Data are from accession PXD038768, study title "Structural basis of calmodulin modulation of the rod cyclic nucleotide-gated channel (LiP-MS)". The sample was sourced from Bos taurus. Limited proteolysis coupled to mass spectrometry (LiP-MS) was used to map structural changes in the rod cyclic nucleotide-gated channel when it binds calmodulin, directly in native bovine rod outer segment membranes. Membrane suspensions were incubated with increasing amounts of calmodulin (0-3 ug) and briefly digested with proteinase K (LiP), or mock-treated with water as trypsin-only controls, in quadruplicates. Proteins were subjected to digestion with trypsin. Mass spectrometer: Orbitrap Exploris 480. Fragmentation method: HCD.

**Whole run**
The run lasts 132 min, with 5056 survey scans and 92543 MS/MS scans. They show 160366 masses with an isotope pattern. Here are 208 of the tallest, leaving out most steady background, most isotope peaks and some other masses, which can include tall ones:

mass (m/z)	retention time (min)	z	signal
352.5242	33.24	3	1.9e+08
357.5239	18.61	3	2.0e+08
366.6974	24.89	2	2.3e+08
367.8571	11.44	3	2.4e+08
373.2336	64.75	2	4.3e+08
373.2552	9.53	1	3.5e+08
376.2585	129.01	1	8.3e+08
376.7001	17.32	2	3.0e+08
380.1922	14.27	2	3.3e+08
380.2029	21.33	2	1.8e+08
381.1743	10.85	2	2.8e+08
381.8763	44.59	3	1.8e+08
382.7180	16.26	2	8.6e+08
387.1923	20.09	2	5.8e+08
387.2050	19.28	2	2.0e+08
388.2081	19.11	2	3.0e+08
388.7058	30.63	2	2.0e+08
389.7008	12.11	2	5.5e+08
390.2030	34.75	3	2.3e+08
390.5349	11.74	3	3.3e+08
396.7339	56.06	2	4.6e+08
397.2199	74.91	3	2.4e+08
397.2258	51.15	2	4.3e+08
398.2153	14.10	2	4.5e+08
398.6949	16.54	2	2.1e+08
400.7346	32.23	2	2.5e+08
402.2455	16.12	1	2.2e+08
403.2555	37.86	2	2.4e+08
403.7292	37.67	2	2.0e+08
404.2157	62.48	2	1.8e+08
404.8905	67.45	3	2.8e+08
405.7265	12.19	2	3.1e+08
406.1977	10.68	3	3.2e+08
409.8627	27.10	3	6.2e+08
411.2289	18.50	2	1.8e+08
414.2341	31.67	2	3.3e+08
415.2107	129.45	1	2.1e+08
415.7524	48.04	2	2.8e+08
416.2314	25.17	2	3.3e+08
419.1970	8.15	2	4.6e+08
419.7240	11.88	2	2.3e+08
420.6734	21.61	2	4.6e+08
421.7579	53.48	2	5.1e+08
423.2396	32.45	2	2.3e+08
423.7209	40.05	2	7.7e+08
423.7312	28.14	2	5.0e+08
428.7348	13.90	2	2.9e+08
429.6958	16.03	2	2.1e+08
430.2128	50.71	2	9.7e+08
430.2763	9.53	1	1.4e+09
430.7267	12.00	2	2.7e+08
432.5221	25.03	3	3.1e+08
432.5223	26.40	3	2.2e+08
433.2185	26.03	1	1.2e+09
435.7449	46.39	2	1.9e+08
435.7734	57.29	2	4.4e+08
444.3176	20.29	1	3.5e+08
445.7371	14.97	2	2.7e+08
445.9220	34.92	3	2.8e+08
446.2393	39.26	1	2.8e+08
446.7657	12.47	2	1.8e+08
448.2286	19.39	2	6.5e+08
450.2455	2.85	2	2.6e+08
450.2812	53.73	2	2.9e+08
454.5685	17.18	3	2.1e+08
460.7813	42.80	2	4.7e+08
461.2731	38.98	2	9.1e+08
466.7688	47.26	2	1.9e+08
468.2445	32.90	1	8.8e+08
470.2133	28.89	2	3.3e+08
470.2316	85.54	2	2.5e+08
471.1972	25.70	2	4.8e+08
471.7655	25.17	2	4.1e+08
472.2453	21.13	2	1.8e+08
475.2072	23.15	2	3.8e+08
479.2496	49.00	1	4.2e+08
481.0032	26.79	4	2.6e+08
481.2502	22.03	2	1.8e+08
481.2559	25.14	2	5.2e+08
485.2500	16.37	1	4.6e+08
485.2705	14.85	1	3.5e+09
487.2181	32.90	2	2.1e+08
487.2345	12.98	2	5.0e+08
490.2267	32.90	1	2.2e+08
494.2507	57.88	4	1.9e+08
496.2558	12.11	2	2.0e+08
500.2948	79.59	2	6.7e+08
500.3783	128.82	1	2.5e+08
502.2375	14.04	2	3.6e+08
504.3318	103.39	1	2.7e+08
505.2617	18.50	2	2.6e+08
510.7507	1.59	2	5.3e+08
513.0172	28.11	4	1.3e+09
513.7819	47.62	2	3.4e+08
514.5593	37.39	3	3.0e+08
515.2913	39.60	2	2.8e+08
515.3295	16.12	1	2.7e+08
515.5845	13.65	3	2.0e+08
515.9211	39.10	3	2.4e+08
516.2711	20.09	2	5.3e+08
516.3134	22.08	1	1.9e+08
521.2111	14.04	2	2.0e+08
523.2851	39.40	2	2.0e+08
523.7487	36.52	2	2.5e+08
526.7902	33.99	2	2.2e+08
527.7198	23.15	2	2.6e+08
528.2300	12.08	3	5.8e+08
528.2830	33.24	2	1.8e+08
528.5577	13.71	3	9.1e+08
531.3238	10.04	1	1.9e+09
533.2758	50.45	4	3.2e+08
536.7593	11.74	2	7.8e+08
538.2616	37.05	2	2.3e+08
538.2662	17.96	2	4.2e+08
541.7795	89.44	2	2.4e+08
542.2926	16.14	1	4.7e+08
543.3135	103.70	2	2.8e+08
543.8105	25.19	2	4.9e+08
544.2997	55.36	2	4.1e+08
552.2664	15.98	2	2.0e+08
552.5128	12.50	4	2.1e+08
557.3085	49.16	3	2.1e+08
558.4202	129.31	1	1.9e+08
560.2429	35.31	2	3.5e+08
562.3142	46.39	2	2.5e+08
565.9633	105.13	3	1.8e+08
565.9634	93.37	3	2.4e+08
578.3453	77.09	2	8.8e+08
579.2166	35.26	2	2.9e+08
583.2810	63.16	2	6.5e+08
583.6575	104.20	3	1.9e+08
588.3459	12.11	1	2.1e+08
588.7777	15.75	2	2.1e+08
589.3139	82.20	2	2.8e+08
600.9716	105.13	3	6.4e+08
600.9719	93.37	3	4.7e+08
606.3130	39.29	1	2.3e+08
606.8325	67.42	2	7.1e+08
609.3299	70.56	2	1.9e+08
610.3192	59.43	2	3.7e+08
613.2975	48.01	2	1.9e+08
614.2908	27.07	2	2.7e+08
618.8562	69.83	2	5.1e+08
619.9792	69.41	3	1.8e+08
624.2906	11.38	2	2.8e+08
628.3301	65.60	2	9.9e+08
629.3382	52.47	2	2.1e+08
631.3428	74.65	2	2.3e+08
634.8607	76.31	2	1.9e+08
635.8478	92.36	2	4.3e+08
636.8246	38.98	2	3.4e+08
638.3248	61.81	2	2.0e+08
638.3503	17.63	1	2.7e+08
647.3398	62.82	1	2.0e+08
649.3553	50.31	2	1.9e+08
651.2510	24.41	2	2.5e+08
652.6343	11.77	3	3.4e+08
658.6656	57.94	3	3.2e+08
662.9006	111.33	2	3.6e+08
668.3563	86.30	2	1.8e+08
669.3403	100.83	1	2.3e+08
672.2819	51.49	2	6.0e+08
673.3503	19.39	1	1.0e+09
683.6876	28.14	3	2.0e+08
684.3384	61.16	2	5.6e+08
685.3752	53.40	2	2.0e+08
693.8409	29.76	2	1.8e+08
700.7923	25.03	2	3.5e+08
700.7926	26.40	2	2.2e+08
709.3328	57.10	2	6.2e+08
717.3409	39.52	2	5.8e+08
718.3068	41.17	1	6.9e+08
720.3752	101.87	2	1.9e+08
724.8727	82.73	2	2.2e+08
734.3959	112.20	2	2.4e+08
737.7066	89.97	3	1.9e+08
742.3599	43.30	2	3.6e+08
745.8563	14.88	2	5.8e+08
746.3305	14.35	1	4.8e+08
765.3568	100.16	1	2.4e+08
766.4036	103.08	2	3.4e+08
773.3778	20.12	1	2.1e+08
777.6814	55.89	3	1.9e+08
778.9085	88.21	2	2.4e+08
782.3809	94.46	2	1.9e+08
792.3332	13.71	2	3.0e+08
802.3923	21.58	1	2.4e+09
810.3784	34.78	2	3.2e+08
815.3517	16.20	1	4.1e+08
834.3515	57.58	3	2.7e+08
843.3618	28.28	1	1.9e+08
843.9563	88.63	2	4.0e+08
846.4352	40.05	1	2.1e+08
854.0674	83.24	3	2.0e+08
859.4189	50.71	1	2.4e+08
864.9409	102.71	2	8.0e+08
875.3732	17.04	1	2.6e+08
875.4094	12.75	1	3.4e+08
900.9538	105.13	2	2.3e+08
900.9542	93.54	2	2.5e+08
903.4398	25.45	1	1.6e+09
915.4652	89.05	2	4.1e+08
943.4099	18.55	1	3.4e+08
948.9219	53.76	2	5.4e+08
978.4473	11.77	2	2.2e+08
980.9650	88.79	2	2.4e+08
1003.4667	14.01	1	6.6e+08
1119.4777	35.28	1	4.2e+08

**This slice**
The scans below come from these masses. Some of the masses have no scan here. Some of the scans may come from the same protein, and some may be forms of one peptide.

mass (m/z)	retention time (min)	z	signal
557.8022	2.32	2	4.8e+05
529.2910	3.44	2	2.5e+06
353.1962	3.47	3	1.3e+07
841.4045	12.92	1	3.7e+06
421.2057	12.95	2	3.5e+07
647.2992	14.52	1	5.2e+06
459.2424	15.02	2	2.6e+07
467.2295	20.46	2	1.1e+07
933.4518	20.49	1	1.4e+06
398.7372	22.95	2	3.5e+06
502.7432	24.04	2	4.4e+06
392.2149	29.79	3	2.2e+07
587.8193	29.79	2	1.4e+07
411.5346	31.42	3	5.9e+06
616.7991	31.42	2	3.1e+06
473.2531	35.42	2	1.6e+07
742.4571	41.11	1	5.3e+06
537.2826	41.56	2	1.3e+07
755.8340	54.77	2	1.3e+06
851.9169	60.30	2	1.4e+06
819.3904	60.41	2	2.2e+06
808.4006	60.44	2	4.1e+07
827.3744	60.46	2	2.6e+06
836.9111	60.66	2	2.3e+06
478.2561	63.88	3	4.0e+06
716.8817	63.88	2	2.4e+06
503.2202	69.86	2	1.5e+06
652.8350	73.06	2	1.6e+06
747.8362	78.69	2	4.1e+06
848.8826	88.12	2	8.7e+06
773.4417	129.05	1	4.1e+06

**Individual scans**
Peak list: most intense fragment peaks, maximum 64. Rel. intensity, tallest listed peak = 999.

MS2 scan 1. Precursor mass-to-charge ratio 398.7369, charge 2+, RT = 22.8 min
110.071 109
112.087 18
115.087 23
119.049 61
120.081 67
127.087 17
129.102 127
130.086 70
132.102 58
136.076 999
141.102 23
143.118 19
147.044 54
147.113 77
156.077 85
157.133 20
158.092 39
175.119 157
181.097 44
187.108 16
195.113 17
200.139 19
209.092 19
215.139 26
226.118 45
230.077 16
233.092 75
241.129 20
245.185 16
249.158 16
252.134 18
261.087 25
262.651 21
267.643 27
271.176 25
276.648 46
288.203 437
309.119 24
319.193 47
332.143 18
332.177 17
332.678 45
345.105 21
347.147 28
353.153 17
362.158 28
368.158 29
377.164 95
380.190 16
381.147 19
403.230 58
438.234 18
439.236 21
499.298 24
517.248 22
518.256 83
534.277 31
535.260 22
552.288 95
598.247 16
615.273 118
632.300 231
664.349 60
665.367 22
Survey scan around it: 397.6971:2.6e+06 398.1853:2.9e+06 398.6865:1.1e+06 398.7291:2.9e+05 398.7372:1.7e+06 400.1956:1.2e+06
Peak annotations: nothing assigned
Assignment: no reliable match

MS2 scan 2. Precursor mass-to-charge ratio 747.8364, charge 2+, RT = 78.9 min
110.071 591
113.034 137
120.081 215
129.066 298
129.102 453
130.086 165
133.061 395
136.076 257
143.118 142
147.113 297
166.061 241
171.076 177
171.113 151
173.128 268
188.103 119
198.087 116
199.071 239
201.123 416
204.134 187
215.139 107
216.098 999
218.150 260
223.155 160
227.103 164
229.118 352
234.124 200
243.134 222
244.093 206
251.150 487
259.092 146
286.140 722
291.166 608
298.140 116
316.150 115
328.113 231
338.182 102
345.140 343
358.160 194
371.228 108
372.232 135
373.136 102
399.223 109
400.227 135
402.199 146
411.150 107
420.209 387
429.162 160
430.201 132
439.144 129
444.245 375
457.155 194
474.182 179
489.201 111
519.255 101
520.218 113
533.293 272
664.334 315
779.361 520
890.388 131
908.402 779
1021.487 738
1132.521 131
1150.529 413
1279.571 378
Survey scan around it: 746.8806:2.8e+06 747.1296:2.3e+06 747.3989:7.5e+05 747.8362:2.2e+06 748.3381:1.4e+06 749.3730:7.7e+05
Peak annotations: 147.113 y1, 204.134 y2, 291.166 y3, 420.209 y4, 533.293 y5, 664.334 y6, 779.361 y7, 908.402 y8, 1021.487 y9, 1150.529 y10, 1279.571 y11, 216.098 b2, 345.140 b3, 474.182 b4, 129.102 y1-H2O, 130.086 y1-NH3, 402.199 y4-H2O, 890.388 y8-H2O, 1132.521 y10-H2O, 198.087 b2-H2O, 199.071 b2-NH3, 328.113 b3-NH3, 457.155 b4-NH3, 188.103 a2, 215.139 int EL-CO, 243.134 int EL, 244.093 int NE, 259.092 int EE, 358.160 int LED, 373.136 int NEE, 489.201 int LEDM
Assignment: TNEELEDMLESGK
Est. probability: 0.99
Runners-up: none in contention
Source protein: Syntaxin-1B (STX1B, P61267)

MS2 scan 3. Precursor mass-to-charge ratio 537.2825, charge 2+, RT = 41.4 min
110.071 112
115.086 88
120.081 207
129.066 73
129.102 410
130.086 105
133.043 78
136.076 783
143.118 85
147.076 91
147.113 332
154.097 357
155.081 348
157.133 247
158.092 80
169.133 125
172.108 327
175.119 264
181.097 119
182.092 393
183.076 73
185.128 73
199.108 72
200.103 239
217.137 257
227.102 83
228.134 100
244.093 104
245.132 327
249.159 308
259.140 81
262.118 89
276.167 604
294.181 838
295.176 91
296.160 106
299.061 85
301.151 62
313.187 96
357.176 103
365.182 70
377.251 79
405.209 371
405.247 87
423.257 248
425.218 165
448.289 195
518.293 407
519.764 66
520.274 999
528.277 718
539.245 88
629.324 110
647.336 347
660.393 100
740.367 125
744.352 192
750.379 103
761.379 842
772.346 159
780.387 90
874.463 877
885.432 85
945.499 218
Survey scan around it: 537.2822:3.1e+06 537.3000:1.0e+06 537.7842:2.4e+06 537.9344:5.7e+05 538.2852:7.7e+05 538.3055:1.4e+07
Peak annotations: 175.119 y1, 276.167 y2, 405.209 y3, 518.293 y4, 647.336 y5, 761.379 y6, 874.463 y7, 945.499 y8, 200.103 b2, 313.187 b3, 158.092 y1-NH3, 259.140 y2-NH3, 629.324 y5-H2O, 744.352 y6-NH3, 182.092 b2-H2O, 183.076 b2-NH3, 295.176 b3-H2O, 296.160 b3-NH3, 539.245 b5-NH3, 780.387 b7-H2O, 172.108 a2, 528.277 parent-H2O²⁺, 157.133 int AL-CO, 185.128 int AL, 228.134 int LN, 244.093 int NE, 357.176 int LNE
Assignment: QALNEIETR
Est. probability: 0.99
Runners-up: none in contention
Source protein: Syntaxin-1B (STX1B, P61267)

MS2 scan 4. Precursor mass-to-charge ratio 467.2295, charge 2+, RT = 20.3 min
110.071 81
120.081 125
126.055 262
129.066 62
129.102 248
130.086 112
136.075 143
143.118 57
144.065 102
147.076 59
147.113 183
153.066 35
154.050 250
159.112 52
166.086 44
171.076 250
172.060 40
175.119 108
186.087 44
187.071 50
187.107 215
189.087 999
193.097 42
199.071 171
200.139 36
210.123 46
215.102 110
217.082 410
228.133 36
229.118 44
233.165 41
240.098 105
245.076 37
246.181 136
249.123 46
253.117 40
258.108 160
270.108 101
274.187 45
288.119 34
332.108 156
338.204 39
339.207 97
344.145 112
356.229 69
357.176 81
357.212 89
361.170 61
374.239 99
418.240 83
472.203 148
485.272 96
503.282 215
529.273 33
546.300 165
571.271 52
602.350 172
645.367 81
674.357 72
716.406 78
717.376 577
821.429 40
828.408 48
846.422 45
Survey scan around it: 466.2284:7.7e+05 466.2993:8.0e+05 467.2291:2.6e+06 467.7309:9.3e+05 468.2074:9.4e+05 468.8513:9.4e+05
Peak annotations: 147.113 y1, 246.181 y2, 374.239 y3, 503.282 y4, 602.350 y5, 717.376 y6, 846.422 y7, 217.082 b2, 332.108 b3, 129.102 y1-H2O, 130.086 y1-NH3, 356.229 y3-H2O, 357.212 y3-NH3, 485.272 y4-H2O, 828.408 y7-H2O, 199.071 b2-H2O, 189.087 a2, 187.107 int DV-CO, 200.139 int QV-CO, 215.102 int DV, 228.133 int QV, 229.118 int VE, 240.098 int EQ-H2O, 245.076 int ED, 258.108 int EQ, 344.145 int EDV, 357.176 int VEQ, 472.203 int DVEQ
Assignment: SEDVEQVK
Est. probability: 0.99
Runners-up: none in contention
Source protein: Syntaxin-1B (STX1B, P61267)

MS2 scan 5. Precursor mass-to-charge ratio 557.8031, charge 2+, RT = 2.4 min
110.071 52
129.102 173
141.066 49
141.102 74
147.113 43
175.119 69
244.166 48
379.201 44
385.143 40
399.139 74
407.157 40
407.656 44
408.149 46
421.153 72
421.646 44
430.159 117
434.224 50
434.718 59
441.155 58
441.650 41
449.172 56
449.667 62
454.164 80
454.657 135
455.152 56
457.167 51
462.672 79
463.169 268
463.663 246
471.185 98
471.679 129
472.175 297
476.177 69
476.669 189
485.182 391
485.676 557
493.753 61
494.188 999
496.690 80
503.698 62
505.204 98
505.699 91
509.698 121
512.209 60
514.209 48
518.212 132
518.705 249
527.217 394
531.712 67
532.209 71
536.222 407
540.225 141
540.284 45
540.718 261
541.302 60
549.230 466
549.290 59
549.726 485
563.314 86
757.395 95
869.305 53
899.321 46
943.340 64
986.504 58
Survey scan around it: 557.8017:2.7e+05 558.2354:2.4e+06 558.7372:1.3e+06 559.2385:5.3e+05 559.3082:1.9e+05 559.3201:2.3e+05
Peak annotations: 175.119 y1, 563.314 y5, 757.395 y6, 379.201 y6²⁺, 986.504 y8, 493.753 y8²⁺, 434.224 y7-H2O²⁺, 434.718 y7-NH3²⁺, 549.290 parent-NH3²⁺, 110.071 immonium H
Assignment: KTQH[Carbamidomethyl]STLSR
Est. probability: 0.40
Runners-up: none in contention
Source protein: Syntaxin-1B (STX1B, P61267) (or a close relative), if the peptide is right

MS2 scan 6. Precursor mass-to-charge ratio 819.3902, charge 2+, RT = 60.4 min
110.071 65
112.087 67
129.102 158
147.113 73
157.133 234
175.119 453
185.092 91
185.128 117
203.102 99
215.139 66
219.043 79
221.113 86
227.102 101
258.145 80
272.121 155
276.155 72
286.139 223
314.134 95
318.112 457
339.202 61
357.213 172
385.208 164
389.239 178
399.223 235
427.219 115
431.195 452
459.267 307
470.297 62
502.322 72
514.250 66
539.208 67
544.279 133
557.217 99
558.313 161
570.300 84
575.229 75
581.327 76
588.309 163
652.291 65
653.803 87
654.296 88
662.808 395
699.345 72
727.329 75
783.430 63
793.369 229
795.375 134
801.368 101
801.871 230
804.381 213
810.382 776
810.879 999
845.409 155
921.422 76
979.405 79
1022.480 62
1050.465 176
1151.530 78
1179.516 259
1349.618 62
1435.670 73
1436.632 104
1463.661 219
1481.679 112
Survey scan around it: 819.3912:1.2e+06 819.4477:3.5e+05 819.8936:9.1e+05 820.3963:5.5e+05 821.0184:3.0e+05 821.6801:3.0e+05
Peak annotations: 175.119 y1, 459.267 y4, 588.309 y5, 845.409 y7, 662.808 y11²⁺, 727.329 y12²⁺, 185.128 b2, 793.369 b7, 921.422 b8, 1050.465 b9, 1179.516 b10, 1349.618 b12, 1463.661 b13, 570.300 y5-H2O, 699.345 y6-H2O, 979.405 y8-NH3, 653.803 y11-H2O²⁺, 654.296 y11-NH3²⁺, 1436.632 y12-NH3, 157.133 a2, 1022.480 a9, 1435.670 a13, 810.382 parent-H2O²⁺, 810.879 parent-NH3²⁺, 112.087 immonium R-NH3
Assignment: AIEQSIEQEEGLNR and a sodium ion in place of a proton (+21.982 Da), position not fixed by the fragments
Est. probability: 0.90
Runners-up: none in contention
Source protein: Syntaxin-1B (STX1B, P61267)

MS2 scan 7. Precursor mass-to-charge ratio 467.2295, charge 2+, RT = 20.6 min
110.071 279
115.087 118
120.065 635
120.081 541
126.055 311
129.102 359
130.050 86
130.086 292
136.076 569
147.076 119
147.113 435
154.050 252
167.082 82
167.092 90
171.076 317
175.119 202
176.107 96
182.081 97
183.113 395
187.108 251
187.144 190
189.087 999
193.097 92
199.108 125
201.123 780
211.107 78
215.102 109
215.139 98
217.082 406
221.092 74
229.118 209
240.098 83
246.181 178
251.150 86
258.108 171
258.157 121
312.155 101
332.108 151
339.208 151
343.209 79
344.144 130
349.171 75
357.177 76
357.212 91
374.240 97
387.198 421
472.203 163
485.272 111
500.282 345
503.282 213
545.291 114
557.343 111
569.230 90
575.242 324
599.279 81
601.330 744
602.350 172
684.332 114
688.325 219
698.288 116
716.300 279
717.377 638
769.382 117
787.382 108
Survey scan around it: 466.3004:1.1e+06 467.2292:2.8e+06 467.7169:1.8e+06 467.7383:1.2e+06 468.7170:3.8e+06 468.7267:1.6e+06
Same precursor as scan 4 and at about the same time. Recurring here: scan 4's b2, b3, y1, y2, y3, y4, y5 and y6.
Peak annotations: 147.113 y1, 246.181 y2, 374.240 y3, 503.282 y4, 602.350 y5, 717.377 y6, 217.082 b2, 332.108 b3, 129.102 y1-H2O, 130.086 y1-NH3, 357.212 y3-NH3, 485.272 y4-H2O, 189.087 a2, 344.144 int EDV, 357.177 int VEQ, 472.203 int DVEQ
Assignment: SEDVEQVK
Est. probability: 0.99
Runners-up: none in contention
Source protein: Syntaxin-1B (STX1B, P61267)

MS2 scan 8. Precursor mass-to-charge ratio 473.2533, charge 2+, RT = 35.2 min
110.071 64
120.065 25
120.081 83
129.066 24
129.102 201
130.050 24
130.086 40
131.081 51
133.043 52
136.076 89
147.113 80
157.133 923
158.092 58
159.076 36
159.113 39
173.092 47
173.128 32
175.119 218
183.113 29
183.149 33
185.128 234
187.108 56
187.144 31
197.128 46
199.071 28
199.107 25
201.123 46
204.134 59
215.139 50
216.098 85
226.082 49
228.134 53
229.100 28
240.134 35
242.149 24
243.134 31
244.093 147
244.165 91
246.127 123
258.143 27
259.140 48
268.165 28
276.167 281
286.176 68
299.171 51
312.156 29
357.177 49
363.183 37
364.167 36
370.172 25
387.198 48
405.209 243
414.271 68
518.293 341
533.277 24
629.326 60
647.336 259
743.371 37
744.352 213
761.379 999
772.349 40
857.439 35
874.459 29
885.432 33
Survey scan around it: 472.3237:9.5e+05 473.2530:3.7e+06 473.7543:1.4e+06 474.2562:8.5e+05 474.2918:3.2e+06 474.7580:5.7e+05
Compared with scan 3, the neutral mass is about 128.06 Da lighter. Recurring here: that scan's y1, y2, y3, y4, y5, y6 and y7. Shifted by that mass: that scan's b3 to 185.128 (b2 here).
Peak annotations: 175.119 y1, 276.167 y2, 405.209 y3, 518.293 y4, 647.336 y5, 761.379 y6, 874.459 y7, 185.128 b2, 299.171 b3, 158.092 y1-NH3, 259.140 y2-NH3, 387.198 y3-H2O, 629.326 y5-H2O, 743.371 y6-H2O, 744.352 y6-NH3, 857.439 y7-NH3, 157.133 a2, 215.139 int EI-CO, 216.098 int NE-CO, 226.082 int NE-H2O, 228.134 int LN, 243.134 int EI, 244.093 int NE, 357.177 int LNE
Assignment: ALNEIETR
Est. probability: 0.99
Runners-up: none in contention
Source protein: Syntaxin-1B (STX1B, P61267)

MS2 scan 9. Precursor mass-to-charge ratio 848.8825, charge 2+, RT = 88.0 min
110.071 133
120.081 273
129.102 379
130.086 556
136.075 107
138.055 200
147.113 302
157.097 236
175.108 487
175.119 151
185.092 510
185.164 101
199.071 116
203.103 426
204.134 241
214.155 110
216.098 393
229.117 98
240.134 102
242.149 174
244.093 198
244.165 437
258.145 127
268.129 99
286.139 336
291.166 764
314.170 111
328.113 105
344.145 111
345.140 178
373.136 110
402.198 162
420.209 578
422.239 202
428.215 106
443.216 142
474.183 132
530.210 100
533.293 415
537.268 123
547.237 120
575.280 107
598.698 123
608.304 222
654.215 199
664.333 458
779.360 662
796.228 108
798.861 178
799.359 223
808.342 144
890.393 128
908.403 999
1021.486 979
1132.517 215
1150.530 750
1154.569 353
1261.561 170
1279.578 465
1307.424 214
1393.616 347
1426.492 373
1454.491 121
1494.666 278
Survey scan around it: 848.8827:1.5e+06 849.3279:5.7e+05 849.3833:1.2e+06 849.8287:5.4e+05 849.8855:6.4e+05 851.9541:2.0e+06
Relative to scan 2, the neutral mass is about 202.09 Da heavier. The peaks in common include that scan's y4, y5, y6, y7, y8, y9, y10 and y11. Moved by the same mass: scan 2's b3 to 547.237 (b5 here).
Peak annotations: 147.113 y1, 204.134 y2, 291.166 y3, 420.209 y4, 533.293 y5, 664.333 y6, 779.360 y7, 908.403 y8, 1021.486 y9, 1150.530 y10, 1279.578 y11, 1393.616 y12, 1494.666 y13, 203.103 b2, 547.237 b5, 129.102 y1-H2O, 130.086 y1-NH3, 402.198 y4-H2O, 890.393 y8-H2O, 1132.517 y10-H2O, 1261.561 y11-H2O, 185.092 b2-H2O, 286.139 b3-H2O, 530.210 b5-NH3, 175.108 a2, 216.098 int TN, 244.093 int NE, 345.140 int TNE, 373.136 int NEE, 474.183 int TNEE
Assignment: TTTNEELEDMLESGK
Est. probability: 0.99
Runners-up: none in contention
Source protein: Syntaxin-1B (STX1B, P61267)

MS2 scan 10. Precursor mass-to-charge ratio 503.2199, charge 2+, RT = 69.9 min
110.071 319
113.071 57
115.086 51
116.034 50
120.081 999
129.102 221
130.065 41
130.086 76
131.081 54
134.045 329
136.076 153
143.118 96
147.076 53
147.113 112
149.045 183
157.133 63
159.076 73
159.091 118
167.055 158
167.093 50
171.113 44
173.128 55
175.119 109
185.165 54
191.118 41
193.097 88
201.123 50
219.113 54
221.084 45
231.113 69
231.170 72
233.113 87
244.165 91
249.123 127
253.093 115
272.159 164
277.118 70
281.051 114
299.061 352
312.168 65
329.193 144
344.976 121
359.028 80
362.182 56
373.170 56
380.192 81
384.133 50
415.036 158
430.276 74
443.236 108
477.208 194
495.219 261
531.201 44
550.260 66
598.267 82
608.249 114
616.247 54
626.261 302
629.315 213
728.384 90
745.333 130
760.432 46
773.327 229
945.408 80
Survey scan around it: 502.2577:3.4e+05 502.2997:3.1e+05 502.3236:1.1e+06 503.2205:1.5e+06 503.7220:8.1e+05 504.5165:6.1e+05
Peak annotations: 134.045 y1, 233.113 y2, 380.192 b3, 495.219 b4, 626.261 b5, 773.327 b6, 116.034 y1-H2O, 362.182 b3-H2O, 477.208 b4-H2O, 608.249 b5-H2O, 598.267 a5, 745.333 a6, 384.133 int HDM, 531.201 int HDMF, 110.071 immonium H, 120.081 immonium F
Assignment: ELHDMFVD
Est. probability: 0.98
Runners-up: none in contention
Source protein: Syntaxin-1B (STX1B, P61267)

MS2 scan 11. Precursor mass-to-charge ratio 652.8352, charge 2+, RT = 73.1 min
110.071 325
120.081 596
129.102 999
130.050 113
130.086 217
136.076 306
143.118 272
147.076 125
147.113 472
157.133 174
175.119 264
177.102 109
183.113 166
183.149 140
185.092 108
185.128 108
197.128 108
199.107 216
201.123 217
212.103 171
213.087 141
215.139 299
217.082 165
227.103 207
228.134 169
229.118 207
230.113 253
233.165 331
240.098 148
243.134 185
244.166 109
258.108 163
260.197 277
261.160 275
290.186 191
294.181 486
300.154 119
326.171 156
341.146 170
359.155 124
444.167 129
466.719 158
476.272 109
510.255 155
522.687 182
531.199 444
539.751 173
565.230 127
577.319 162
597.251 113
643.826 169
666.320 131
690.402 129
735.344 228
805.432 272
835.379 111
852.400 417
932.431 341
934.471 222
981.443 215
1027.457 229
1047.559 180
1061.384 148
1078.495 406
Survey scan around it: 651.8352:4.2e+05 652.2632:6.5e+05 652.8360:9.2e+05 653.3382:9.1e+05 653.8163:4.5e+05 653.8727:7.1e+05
Peak annotations: 147.113 y1, 260.197 y2, 476.272 y4, 577.319 y5, 690.402 y6, 805.432 y7, 934.471 y8, 1047.559 y9, 258.108 b2, 129.102 y1-H2O, 130.086 y1-NH3, 240.098 b2-H2O, 597.251 b5-H2O, 1027.457 b9-H2O, 230.113 a2, 643.826 parent-H2O²⁺
Assignment: QELEDLTTDIK
Est. probability: 0.99
Runners-up: none in contention
Source protein: Syntaxin-1B (STX1B, P61267)

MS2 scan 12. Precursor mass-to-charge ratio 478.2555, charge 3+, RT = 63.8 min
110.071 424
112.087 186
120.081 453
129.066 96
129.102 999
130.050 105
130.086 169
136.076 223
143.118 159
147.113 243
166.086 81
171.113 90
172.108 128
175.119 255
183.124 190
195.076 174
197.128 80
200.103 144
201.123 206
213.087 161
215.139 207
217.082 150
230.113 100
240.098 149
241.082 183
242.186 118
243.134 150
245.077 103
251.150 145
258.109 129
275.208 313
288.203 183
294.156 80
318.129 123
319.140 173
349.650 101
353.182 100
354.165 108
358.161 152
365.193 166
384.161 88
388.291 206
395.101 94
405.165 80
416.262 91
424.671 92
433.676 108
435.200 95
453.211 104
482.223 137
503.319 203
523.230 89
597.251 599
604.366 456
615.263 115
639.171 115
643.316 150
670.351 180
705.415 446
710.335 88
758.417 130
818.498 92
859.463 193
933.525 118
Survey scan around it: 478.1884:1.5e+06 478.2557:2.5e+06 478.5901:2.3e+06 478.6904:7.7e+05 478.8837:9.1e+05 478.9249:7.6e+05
Compared with scan 11, this peptide measures about 128.09 Da heavier. The peaks in common include that scan's b2 and y1. Moved by the same mass: that scan's y2 to 388.291 (y3 here), y4 to 604.366 (y5 here), y5 to 705.415 (y6 here), y6 to 818.498 (y7 here), y7 to 933.525 (y8 here).
Peak annotations: 147.113 y1, 275.208 y2, 388.291 y3, 503.319 y4, 604.366 y5, 705.415 y6, 818.498 y7, 933.525 y8, 258.109 b2, 615.263 b5, 129.102 y1-H2O, 130.086 y1-NH3, 240.098 b2-H2O, 241.082 b2-NH3, 353.182 b3-H2O, 354.165 b3-NH3, 482.223 b4-H2O, 597.251 b5-H2O, 710.335 b6-H2O, 230.113 a2, 318.129 int TTD, 358.161 int LED
Assignment: QELEDLTTDIKK
Est. probability: 0.99
Runners-up: none in contention
Source protein: Syntaxin-1B (STX1B, P61267)

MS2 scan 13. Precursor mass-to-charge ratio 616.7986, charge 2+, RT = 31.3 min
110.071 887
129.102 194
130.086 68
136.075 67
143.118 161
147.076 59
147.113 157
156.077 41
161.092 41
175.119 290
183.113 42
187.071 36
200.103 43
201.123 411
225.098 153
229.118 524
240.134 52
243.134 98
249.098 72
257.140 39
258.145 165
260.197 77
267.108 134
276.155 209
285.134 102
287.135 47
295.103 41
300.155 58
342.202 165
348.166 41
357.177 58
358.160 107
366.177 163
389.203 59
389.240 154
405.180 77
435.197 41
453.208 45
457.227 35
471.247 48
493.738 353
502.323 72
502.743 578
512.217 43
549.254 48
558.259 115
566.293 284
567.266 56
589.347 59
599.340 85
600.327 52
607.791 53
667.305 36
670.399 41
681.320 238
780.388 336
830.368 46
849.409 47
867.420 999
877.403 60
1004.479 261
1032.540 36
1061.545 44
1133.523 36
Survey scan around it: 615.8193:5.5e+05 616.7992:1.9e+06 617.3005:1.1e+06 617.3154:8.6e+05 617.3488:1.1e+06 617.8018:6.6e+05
Peak annotations: 175.119 y1, 566.293 y4, 681.320 y5, 780.388 y6, 867.420 y7, 1004.479 y8, 502.743 y8²⁺, 1133.523 y9, 567.266 y9²⁺, 229.118 b2, 366.177 b3, 453.208 b4, 667.305 b6, 830.368 b7, 287.135 y2-NH3, 849.409 y7-H2O, 493.738 y8-H2O²⁺, 558.259 y9-H2O²⁺, 348.166 b3-H2O, 435.197 b4-H2O, 201.123 a2, 607.791 parent-H2O²⁺, 225.098 int HS, 249.098 int EH-H2O, 267.108 int EH, 110.071 immonium H, 136.075 immonium Y
Assignment: VEHSVDYVER
Est. probability: 0.99
Runners-up: none in contention
Source protein: Syntaxin-1B (STX1B, P61267) (or a close relative)

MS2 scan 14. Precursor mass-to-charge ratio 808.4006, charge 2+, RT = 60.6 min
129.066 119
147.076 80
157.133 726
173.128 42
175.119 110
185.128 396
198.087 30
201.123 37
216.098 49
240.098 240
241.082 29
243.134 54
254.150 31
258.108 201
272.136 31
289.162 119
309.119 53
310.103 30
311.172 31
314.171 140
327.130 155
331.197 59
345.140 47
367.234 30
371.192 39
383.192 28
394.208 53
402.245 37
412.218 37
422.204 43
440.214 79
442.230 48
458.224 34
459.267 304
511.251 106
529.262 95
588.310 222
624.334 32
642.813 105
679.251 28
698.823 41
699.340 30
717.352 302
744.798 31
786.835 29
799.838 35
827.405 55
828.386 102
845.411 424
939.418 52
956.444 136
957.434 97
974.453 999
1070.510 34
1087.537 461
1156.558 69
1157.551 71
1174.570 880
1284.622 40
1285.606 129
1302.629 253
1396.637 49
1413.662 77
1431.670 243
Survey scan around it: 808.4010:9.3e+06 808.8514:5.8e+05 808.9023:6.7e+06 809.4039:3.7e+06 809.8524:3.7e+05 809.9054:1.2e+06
Relative to scan 6, the neutral mass is about 21.98 Da lighter. Shared peaks include that scan's b2, y1, y4, y5 and y7.
Peak annotations: 175.119 y1, 289.162 y2, 402.245 y3, 459.267 y4, 588.310 y5, 717.352 y6, 845.411 y7, 974.453 y8, 1087.537 y9, 1174.570 y10, 1302.629 y11, 1431.670 y12, 185.128 b2, 314.171 b3, 442.230 b4, 529.262 b5, 272.136 y2-NH3, 699.340 y6-H2O, 827.405 y7-H2O, 828.386 y7-NH3, 956.444 y8-H2O, 957.434 y8-NH3, 1070.510 y9-NH3, 1156.558 y10-H2O, 1284.622 y11-H2O, 1285.606 y11-NH3, 642.813 y11-H2O²⁺, 1413.662 y12-H2O, 511.251 b5-H2O, 624.334 b6-H2O, 157.133 a2, 173.128 int SI-CO, 198.087 int QS-H2O, 201.123 int SI, 216.098 int QS, 240.098 int EQ-H2O, 243.134 int IE, 258.108 int EQ, 327.130 int EQS-H2O, 345.140 int EQS, 371.192 int IEQ, 458.224 int IEQS
Assignment: AIEQSIEQEEGLNR
Est. probability: 0.99
Runners-up: none in contention
Source protein: Syntaxin-1B (STX1B, P61267)

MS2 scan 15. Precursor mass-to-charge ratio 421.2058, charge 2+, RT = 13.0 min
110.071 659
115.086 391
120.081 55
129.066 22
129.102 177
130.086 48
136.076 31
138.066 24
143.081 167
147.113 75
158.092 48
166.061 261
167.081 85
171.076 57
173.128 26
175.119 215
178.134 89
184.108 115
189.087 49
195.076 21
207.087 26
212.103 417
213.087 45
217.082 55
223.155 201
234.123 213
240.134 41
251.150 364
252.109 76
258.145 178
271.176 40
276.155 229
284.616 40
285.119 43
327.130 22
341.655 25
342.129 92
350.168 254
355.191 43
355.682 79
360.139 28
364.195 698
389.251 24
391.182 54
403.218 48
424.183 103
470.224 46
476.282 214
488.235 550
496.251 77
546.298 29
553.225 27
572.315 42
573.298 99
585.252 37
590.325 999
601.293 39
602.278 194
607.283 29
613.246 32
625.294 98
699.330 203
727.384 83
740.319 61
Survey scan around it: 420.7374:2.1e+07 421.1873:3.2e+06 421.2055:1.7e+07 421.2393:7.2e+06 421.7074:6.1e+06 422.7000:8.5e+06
Peak annotations: 147.113 y1, 276.155 y2, 391.182 y3, 488.235 y4, 602.278 y5, 699.330 y6, 350.168 y6²⁺, 143.081 b2, 240.134 b3, 129.102 y1-H2O, 130.086 y1-NH3, 258.145 y2-H2O, 470.224 y4-H2O, 585.252 y5-NH3, 341.655 y6-NH3²⁺, 115.086 a2, 327.130 int NPD, 342.129 int PDE, 424.183 int PNPD, 553.225 int PNPDE
Assignment: AAPNPDEK
Est. probability: 0.99
Runners-up: none in contention
Source protein: Syntaxin-1B (STX1B, P61267)

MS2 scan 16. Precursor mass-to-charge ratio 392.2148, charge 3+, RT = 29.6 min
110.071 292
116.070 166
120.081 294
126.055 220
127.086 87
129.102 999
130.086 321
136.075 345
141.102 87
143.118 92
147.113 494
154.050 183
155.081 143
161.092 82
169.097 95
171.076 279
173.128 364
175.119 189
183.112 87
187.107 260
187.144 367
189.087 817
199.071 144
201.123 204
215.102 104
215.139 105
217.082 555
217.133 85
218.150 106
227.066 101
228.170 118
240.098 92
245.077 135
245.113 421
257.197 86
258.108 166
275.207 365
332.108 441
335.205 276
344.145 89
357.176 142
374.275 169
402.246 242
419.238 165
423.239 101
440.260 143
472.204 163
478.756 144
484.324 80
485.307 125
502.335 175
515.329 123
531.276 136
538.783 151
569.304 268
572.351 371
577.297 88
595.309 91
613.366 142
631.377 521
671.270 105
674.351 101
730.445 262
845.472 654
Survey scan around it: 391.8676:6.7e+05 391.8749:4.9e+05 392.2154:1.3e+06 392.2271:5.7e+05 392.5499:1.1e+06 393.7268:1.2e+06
Peak annotations: 147.113 y1, 275.207 y2, 374.275 y3, 502.335 y4, 631.377 y5, 730.445 y6, 845.472 y7, 423.239 y7²⁺, 531.276 y9²⁺, 201.123 b2, 129.102 y1-H2O, 130.086 y1-NH3, 257.197 y2-H2O, 484.324 y4-H2O, 485.307 y4-NH3, 613.366 y5-H2O, 478.756 y8-H2O²⁺, 183.112 b2-H2O, 173.128 a2, 332.108 int SED, 344.145 int EDV, 357.176 int VEQ, 472.204 int DVEQ
Assignment: LSEDVEQVKK
Est. probability: 0.99
Runners-up: none in contention
Source protein: Syntaxin-1B (STX1B, P61267)

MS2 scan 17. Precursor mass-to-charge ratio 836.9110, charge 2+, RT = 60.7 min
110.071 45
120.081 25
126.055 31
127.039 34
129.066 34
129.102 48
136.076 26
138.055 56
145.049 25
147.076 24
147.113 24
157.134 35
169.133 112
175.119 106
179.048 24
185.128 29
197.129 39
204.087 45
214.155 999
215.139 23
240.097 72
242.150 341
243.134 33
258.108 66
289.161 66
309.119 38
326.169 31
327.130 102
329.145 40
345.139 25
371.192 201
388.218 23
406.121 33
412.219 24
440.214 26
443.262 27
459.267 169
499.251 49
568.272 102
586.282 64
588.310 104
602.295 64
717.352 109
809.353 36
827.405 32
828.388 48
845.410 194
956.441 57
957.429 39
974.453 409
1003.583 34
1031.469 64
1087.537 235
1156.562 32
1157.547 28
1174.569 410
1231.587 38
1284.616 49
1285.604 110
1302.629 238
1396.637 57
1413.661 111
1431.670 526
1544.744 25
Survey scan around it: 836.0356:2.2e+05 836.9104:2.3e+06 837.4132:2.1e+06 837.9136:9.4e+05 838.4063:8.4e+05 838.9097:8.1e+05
Against scan 14, this peptide measures about 57.02 Da heavier. Recurring here: scan 14's y5, y6, y7, y8, y9, y10, y11 and y12. Shifted by that mass: scan 14's b2 to 242.150, b3 to 371.192, b4 to 499.251, b5 to 586.282.
Peak annotations: 175.119 y1, 289.161 y2, 459.267 y4, 588.310 y5, 717.352 y6, 845.410 y7, 974.453 y8, 1087.537 y9, 1174.569 y10, 1302.629 y11, 1431.670 y12, 1544.744 y13, 129.066 b1, 242.150 b2, 371.192 b3, 499.251 b4, 586.282 b5, 827.405 y7-H2O, 956.441 y8-H2O, 957.429 y8-NH3, 1156.562 y10-H2O, 1157.547 y10-NH3, 1284.616 y11-H2O, 1285.604 y11-NH3, 1413.661 y12-H2O, 568.272 b5-H2O, 214.155 a2, 215.139 int IE-CO, 240.097 int EQ-H2O, 243.134 int IE, 258.108 int EQ, 327.130 int EQS-H2O, 345.139 int EQS
Assignment: [Carbamidomethyl]-AIEQSIEQEEGLNR
Est. probability: 0.85
Runners-up: none in contention
Source protein: Syntaxin-1B (STX1B, P61267)

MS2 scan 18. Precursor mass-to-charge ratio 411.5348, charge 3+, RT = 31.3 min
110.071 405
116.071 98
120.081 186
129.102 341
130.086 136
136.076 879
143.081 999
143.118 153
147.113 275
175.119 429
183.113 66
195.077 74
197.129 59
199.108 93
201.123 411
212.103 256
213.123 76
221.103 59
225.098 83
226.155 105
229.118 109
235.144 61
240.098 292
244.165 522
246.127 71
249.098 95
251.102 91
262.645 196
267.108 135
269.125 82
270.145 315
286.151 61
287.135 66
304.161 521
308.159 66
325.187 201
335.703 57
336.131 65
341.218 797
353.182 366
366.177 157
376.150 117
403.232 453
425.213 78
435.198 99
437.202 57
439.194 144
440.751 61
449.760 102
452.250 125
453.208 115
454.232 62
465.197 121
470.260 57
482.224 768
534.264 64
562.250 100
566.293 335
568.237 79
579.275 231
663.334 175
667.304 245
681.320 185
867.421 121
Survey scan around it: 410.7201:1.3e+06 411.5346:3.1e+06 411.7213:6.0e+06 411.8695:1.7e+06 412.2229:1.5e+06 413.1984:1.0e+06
The same neutral mass as scan 13, at another charge and at about the same time. Recurring here: that scan's b2, b3, b4, b6, y1, y4, y5 and y7.
Peak annotations: 175.119 y1, 304.161 y2, 403.232 y3, 566.293 y4, 681.320 y5, 867.421 y7, 229.118 b2, 366.177 b3, 453.208 b4, 667.304 b6, 286.151 y2-H2O, 287.135 y2-NH3, 425.213 y7-H2O²⁺, 435.198 b4-H2O, 534.264 b5-H2O, 201.123 a2, 439.194 int HSVD, 465.197 int SVDY, 110.071 immonium H, 136.076 immonium Y
Assignment: VEHSVDYVER
Est. probability: 0.99
Runners-up: none in contention
Source protein: Syntaxin-1B (STX1B, P61267) (or a close relative)

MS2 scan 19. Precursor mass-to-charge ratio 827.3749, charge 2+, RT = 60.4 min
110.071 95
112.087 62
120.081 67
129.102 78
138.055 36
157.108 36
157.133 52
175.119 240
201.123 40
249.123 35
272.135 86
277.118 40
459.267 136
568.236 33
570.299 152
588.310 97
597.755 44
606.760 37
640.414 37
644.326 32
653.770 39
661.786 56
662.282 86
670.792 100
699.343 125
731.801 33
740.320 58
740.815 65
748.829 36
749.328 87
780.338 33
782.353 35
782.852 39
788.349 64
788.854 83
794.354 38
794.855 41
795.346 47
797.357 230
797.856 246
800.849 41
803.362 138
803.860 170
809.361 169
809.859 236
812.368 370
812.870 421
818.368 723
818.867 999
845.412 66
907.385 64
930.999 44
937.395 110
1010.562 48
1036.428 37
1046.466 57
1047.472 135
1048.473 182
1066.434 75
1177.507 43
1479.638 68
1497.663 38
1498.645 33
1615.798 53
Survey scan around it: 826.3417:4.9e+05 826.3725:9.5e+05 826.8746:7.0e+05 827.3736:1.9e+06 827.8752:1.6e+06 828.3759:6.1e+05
Peak annotations: nothing assigned
Assignment: unknown

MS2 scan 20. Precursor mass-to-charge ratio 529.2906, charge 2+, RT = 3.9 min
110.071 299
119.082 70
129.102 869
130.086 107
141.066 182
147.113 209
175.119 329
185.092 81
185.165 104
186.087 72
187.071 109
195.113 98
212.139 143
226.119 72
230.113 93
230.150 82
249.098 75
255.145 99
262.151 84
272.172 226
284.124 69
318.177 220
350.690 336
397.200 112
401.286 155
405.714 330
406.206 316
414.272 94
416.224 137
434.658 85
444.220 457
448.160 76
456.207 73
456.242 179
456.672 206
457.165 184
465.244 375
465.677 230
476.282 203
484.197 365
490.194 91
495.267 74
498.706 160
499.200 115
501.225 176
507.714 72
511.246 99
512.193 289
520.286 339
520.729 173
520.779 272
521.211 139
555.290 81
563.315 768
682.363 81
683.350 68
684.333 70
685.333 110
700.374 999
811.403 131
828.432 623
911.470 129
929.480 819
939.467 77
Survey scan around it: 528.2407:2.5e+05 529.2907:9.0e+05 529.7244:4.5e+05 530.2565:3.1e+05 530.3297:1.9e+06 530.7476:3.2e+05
Peak annotations: 175.119 y1, 262.151 y2, 476.282 y4, 563.315 y5, 700.374 y6, 350.690 y6²⁺, 828.432 y7, 929.480 y8, 465.244 y8²⁺, 230.150 b2, 495.267 b4, 683.350 b6, 682.363 y6-H2O, 811.403 y7-NH3, 405.714 y7-H2O²⁺, 406.206 y7-NH3²⁺, 911.470 y8-H2O, 456.242 y8-H2O²⁺, 212.139 b2-H2O, 520.286 parent-H2O²⁺, 520.779 parent-NH3²⁺, 230.113 int TQ, 110.071 immonium H
Assignment: KTQHSTLSR
Est. probability: 0.99
Runners-up: none in contention
Source protein: Syntaxin-1B (STX1B, P61267) (or a close relative)

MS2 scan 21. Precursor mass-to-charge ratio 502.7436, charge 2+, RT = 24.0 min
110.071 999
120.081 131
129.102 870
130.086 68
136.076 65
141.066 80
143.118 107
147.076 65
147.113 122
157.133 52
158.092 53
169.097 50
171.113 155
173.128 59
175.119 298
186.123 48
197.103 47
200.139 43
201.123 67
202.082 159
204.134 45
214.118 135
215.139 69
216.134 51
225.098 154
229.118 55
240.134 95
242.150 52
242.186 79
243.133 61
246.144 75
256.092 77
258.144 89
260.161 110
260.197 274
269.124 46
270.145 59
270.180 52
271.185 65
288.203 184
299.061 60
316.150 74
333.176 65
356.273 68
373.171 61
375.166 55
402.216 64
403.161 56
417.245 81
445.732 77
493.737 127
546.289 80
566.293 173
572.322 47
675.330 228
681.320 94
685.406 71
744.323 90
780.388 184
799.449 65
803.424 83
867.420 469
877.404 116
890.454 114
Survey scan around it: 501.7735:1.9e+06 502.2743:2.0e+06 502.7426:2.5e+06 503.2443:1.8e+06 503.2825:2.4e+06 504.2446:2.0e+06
Compared with scan 18, this peptide measures about 228.11 Da lighter. Shared peaks include scan 18's y1, y4, y5 and y7. Moved by the same mass: scan 18's b4 to 225.098 (b2 here).
Peak annotations: 175.119 y1, 566.293 y4, 681.320 y5, 780.388 y6, 867.420 y7, 225.098 b2, 158.092 y1-NH3, 197.103 a2, 493.737 parent-H2O²⁺, 110.071 immonium H, 136.076 immonium Y
Assignment: HSVDYVER
Est. probability: 0.99
Runners-up: none in contention
Source protein: Syntaxin-1B (STX1B, P61267) (or a close relative)

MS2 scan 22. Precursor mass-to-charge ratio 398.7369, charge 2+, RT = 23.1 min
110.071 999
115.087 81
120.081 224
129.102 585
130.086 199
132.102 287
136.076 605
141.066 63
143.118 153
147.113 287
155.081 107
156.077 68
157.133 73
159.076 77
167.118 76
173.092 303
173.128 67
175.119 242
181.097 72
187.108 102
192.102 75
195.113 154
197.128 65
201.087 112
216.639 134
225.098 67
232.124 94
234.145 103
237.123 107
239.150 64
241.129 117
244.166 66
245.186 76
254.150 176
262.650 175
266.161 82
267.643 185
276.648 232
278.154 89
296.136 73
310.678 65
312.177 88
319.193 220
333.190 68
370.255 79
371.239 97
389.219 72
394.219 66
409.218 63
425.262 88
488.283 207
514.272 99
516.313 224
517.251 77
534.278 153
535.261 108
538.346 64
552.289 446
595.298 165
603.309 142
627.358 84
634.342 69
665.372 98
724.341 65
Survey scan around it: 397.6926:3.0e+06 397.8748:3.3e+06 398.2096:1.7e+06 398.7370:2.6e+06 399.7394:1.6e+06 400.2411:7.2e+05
Peak annotations: 132.102 y1, 245.186 y2, 394.219 b3, 241.129 b4²⁺, 552.289 b5, 276.648 b5²⁺, 665.372 b6, 333.190 b6²⁺, 239.150 b2-H2O, 232.124 b4-H2O²⁺, 534.278 b5-H2O, 535.261 b5-NH3, 267.643 b5-H2O²⁺, 296.136 int HSA, 409.218 int HSAI, 110.071 immonium H
Assignment: KQHSAIL
Est. probability: 0.85
Runners-up: none in contention
Source protein: Syntaxin-1B (STX1B, P61267)

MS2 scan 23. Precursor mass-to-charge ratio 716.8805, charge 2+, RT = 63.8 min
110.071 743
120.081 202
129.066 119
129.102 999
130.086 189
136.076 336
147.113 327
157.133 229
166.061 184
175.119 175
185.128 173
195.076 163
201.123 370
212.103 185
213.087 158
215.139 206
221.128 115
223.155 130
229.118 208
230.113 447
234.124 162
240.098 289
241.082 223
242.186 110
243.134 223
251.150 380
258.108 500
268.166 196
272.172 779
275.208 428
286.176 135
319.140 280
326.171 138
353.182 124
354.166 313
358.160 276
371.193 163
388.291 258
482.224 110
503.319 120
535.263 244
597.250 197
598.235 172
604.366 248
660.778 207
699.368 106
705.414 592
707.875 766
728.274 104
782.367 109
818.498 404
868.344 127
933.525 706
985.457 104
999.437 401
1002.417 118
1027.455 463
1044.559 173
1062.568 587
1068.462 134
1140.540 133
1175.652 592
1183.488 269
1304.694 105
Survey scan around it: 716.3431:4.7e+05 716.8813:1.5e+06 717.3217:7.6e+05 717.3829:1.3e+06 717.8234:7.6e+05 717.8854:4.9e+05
The same neutral mass as scan 12, in a different charge state and at about the same time. Recurring here: that scan's y1, y2, y3, y4, y5, y6, y7 and y8.
Peak annotations: 147.113 y1, 275.208 y2, 388.291 y3, 503.319 y4, 604.366 y5, 705.414 y6, 818.498 y7, 933.525 y8, 1062.568 y9, 1175.652 y10, 1304.694 y11, 258.108 b2, 371.193 b3, 129.102 y1-H2O, 130.086 y1-NH3, 1044.559 y9-H2O, 240.098 b2-H2O, 241.082 b2-NH3, 353.182 b3-H2O, 354.166 b3-NH3, 482.224 b4-H2O, 597.250 b5-H2O, 598.235 b5-NH3, 1027.455 b9-H2O, 1140.540 b10-H2O, 230.113 a2, 707.875 parent-H2O²⁺, 201.123 int DL-CO, 215.139 int LT, 229.118 int DL, 242.186 int IK, 243.134 int EL, 358.160 int LED
Assignment: QELEDLTTDIKK
Est. probability: 0.99
Runners-up: none in contention
Source protein: Syntaxin-1B (STX1B, P61267)

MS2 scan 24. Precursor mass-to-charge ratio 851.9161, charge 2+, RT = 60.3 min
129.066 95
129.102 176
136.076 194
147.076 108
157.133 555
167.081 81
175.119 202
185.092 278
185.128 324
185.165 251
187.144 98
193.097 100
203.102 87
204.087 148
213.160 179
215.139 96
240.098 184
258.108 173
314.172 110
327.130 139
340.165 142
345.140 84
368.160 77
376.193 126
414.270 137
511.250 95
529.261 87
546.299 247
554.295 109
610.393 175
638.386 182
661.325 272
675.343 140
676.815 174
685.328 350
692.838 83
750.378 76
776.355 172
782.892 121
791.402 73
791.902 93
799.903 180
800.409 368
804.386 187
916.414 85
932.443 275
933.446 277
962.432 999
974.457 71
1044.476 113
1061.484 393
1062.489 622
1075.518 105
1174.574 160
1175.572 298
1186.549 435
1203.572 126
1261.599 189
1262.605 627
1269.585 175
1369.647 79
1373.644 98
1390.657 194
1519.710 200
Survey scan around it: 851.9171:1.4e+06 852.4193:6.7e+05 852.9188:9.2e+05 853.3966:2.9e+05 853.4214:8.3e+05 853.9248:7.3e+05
Against scan 14, the neutral mass is about 87.03 Da heavier. Shared peaks include that scan's b2, b3 and b5. Moved by the same mass: scan 14's y2 to 376.193 (y3 here), y4 to 546.299 (y5 here), y5 to 675.343 (y6 here), y6 to 804.386 (y7 here), y7 to 932.443 (y8 here).
Peak annotations: 376.193 y3, 546.299 y5, 675.343 y6, 804.386 y7, 932.443 y8, 1061.484 y9, 1174.574 y10, 1261.599 y11, 185.128 b2, 314.172 b3, 529.261 b5, 511.250 b5-H2O, 157.133 a2, 327.130 int EQS-H2O, 345.140 int EQS, 933.446 y8 13C
Assignment: AIEQSIEQEEGLNRS
Est. probability: 0.99
Runners-up: none in contention
Source protein: Syntaxin-1B (STX1B, P61267)

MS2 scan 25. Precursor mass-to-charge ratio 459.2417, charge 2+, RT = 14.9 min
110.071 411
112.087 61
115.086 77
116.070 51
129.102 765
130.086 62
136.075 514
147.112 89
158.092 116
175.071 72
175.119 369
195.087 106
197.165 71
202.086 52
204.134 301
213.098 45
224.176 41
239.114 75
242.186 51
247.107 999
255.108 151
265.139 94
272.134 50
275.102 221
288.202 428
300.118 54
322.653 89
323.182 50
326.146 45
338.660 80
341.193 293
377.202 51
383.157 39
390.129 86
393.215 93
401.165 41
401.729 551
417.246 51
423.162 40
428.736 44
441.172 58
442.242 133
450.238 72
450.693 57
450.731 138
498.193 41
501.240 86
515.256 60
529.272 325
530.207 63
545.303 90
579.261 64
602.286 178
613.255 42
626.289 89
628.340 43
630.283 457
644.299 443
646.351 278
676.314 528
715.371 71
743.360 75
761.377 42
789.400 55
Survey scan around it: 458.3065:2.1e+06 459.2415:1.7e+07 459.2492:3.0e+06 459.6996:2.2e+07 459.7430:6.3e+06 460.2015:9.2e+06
Peak annotations: 175.119 y1, 288.202 y2, 417.246 y3, 545.303 y4, 646.351 y5, 401.729 y6²⁺, 272.134 b2, 501.240 b4, 630.283 b5, 743.360 b6, 158.092 y1-NH3, 628.340 y5-H2O, 393.215 y6-NH3²⁺, 255.108 b2-NH3, 613.255 b5-NH3, 602.286 a5, 715.371 a6, 450.238 parent-H2O²⁺, 450.731 parent-NH3²⁺, 515.256 int RTQE, 112.087 immonium R-NH3
Assignment: DRTQELR
Est. probability: 0.99
Runners-up: none in contention
Source protein: Syntaxin-1B (STX1B, P61267) (or a close relative)

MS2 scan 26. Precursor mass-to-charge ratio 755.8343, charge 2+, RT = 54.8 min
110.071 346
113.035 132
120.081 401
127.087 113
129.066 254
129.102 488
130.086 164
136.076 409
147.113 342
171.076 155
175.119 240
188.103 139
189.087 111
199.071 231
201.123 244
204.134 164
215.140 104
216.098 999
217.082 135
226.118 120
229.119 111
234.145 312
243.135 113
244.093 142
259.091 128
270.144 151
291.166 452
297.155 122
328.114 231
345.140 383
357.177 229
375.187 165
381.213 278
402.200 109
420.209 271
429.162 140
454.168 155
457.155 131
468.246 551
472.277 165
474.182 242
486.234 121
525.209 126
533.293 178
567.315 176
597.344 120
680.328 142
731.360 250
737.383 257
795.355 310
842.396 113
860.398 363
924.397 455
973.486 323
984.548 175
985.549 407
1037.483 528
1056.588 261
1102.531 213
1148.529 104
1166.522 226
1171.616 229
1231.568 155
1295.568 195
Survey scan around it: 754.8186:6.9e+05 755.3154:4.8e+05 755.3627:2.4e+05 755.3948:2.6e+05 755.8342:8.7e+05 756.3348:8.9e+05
Against scan 2, this peptide measures about 16.00 Da heavier. Shared peaks include scan 2's b2, b3, b4, y1, y2, y3, y4 and y5. Shifted by that mass: that scan's y6 to 680.328, y7 to 795.355, y8 to 924.397, y9 to 1037.483, y10 to 1166.522.
Peak annotations: 147.113 y1, 204.134 y2, 291.166 y3, 420.209 y4, 533.293 y5, 680.328 y6, 795.355 y7, 924.397 y8, 1037.483 y9, 1166.522 y10, 1295.568 y11, 216.098 b2, 345.140 b3, 474.182 b4, 129.102 y1-H2O, 130.086 y1-NH3, 402.200 y4-H2O, 731.360 y7-CH4SO, 860.398 y8-CH4SO, 973.486 y9-CH4SO, 1102.531 y10-CH4SO, 1231.568 y11-CH4SO, 199.071 b2-NH3, 328.114 b3-NH3, 457.155 b4-NH3, 188.103 a2
Assignment: TNEELEDM[Oxidation]LESGK
Est. probability: 0.99
Runners-up: none in contention
Source protein: Syntaxin-1B (STX1B, P61267)

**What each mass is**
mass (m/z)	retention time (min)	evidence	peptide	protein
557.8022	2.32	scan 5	KTQH[Carbamidomethyl]STLSR (only a guess)	STX1B (or a close relative), if the peptide is right
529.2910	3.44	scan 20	KTQHSTLSR	STX1B (or a close relative)
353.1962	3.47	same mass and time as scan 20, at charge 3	KTQHSTLSR	STX1B (or a close relative)
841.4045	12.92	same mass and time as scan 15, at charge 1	AAPNPDEK	STX1B
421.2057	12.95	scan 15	AAPNPDEK	STX1B
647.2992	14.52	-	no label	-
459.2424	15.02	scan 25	DRTQELR	STX1B (or a close relative)
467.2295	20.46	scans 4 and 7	SEDVEQVK	STX1B
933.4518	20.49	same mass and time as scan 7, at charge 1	SEDVEQVK	STX1B
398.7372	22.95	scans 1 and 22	KQHSAIL	STX1B
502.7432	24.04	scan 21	HSVDYVER	STX1B (or a close relative)
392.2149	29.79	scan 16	LSEDVEQVKK	STX1B
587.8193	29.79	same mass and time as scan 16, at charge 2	LSEDVEQVKK	STX1B
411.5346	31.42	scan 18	VEHSVDYVER	STX1B (or a close relative)
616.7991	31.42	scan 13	VEHSVDYVER	STX1B (or a close relative)
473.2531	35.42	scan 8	ALNEIETR	STX1B
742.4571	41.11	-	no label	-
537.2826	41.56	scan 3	QALNEIETR	STX1B
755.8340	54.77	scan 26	TNEELEDM[Oxidation]LESGK	STX1B
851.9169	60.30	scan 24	AIEQSIEQEEGLNRS	STX1B
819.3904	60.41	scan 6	AIEQSIEQEEGLNR plus a sodium ion in place of a proton (+21.982 Da), site not determined	STX1B
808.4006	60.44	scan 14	AIEQSIEQEEGLNR	STX1B
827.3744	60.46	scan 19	no label	-
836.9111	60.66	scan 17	[Carbamidomethyl]-AIEQSIEQEEGLNR	STX1B
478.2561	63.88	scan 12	QELEDLTTDIKK	STX1B
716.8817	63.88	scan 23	QELEDLTTDIKK	STX1B
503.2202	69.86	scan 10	ELHDMFVD	STX1B
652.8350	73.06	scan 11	QELEDLTTDIK	STX1B
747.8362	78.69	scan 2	TNEELEDMLESGK	STX1B
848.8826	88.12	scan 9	TTTNEELEDMLESGK	STX1B
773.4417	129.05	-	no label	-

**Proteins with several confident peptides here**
- Scans 2, 3, 4, 6, 7, 8, 9, 10, 11, 12, 13, 14, 15, 16, 17, 18, 20, 21, 22, 23, 24, 25 and 26: 17 peptides of Syntaxin-1B (STX1B, P61267). These scans cover residues 3-9, 46-69, 72-83, 94-108, 116-124, 158-172, 189-197, 210-217 and 236-245 of its 288 residues. 4 of the peptides could also come from a close relative. Scan 5 may belong here too.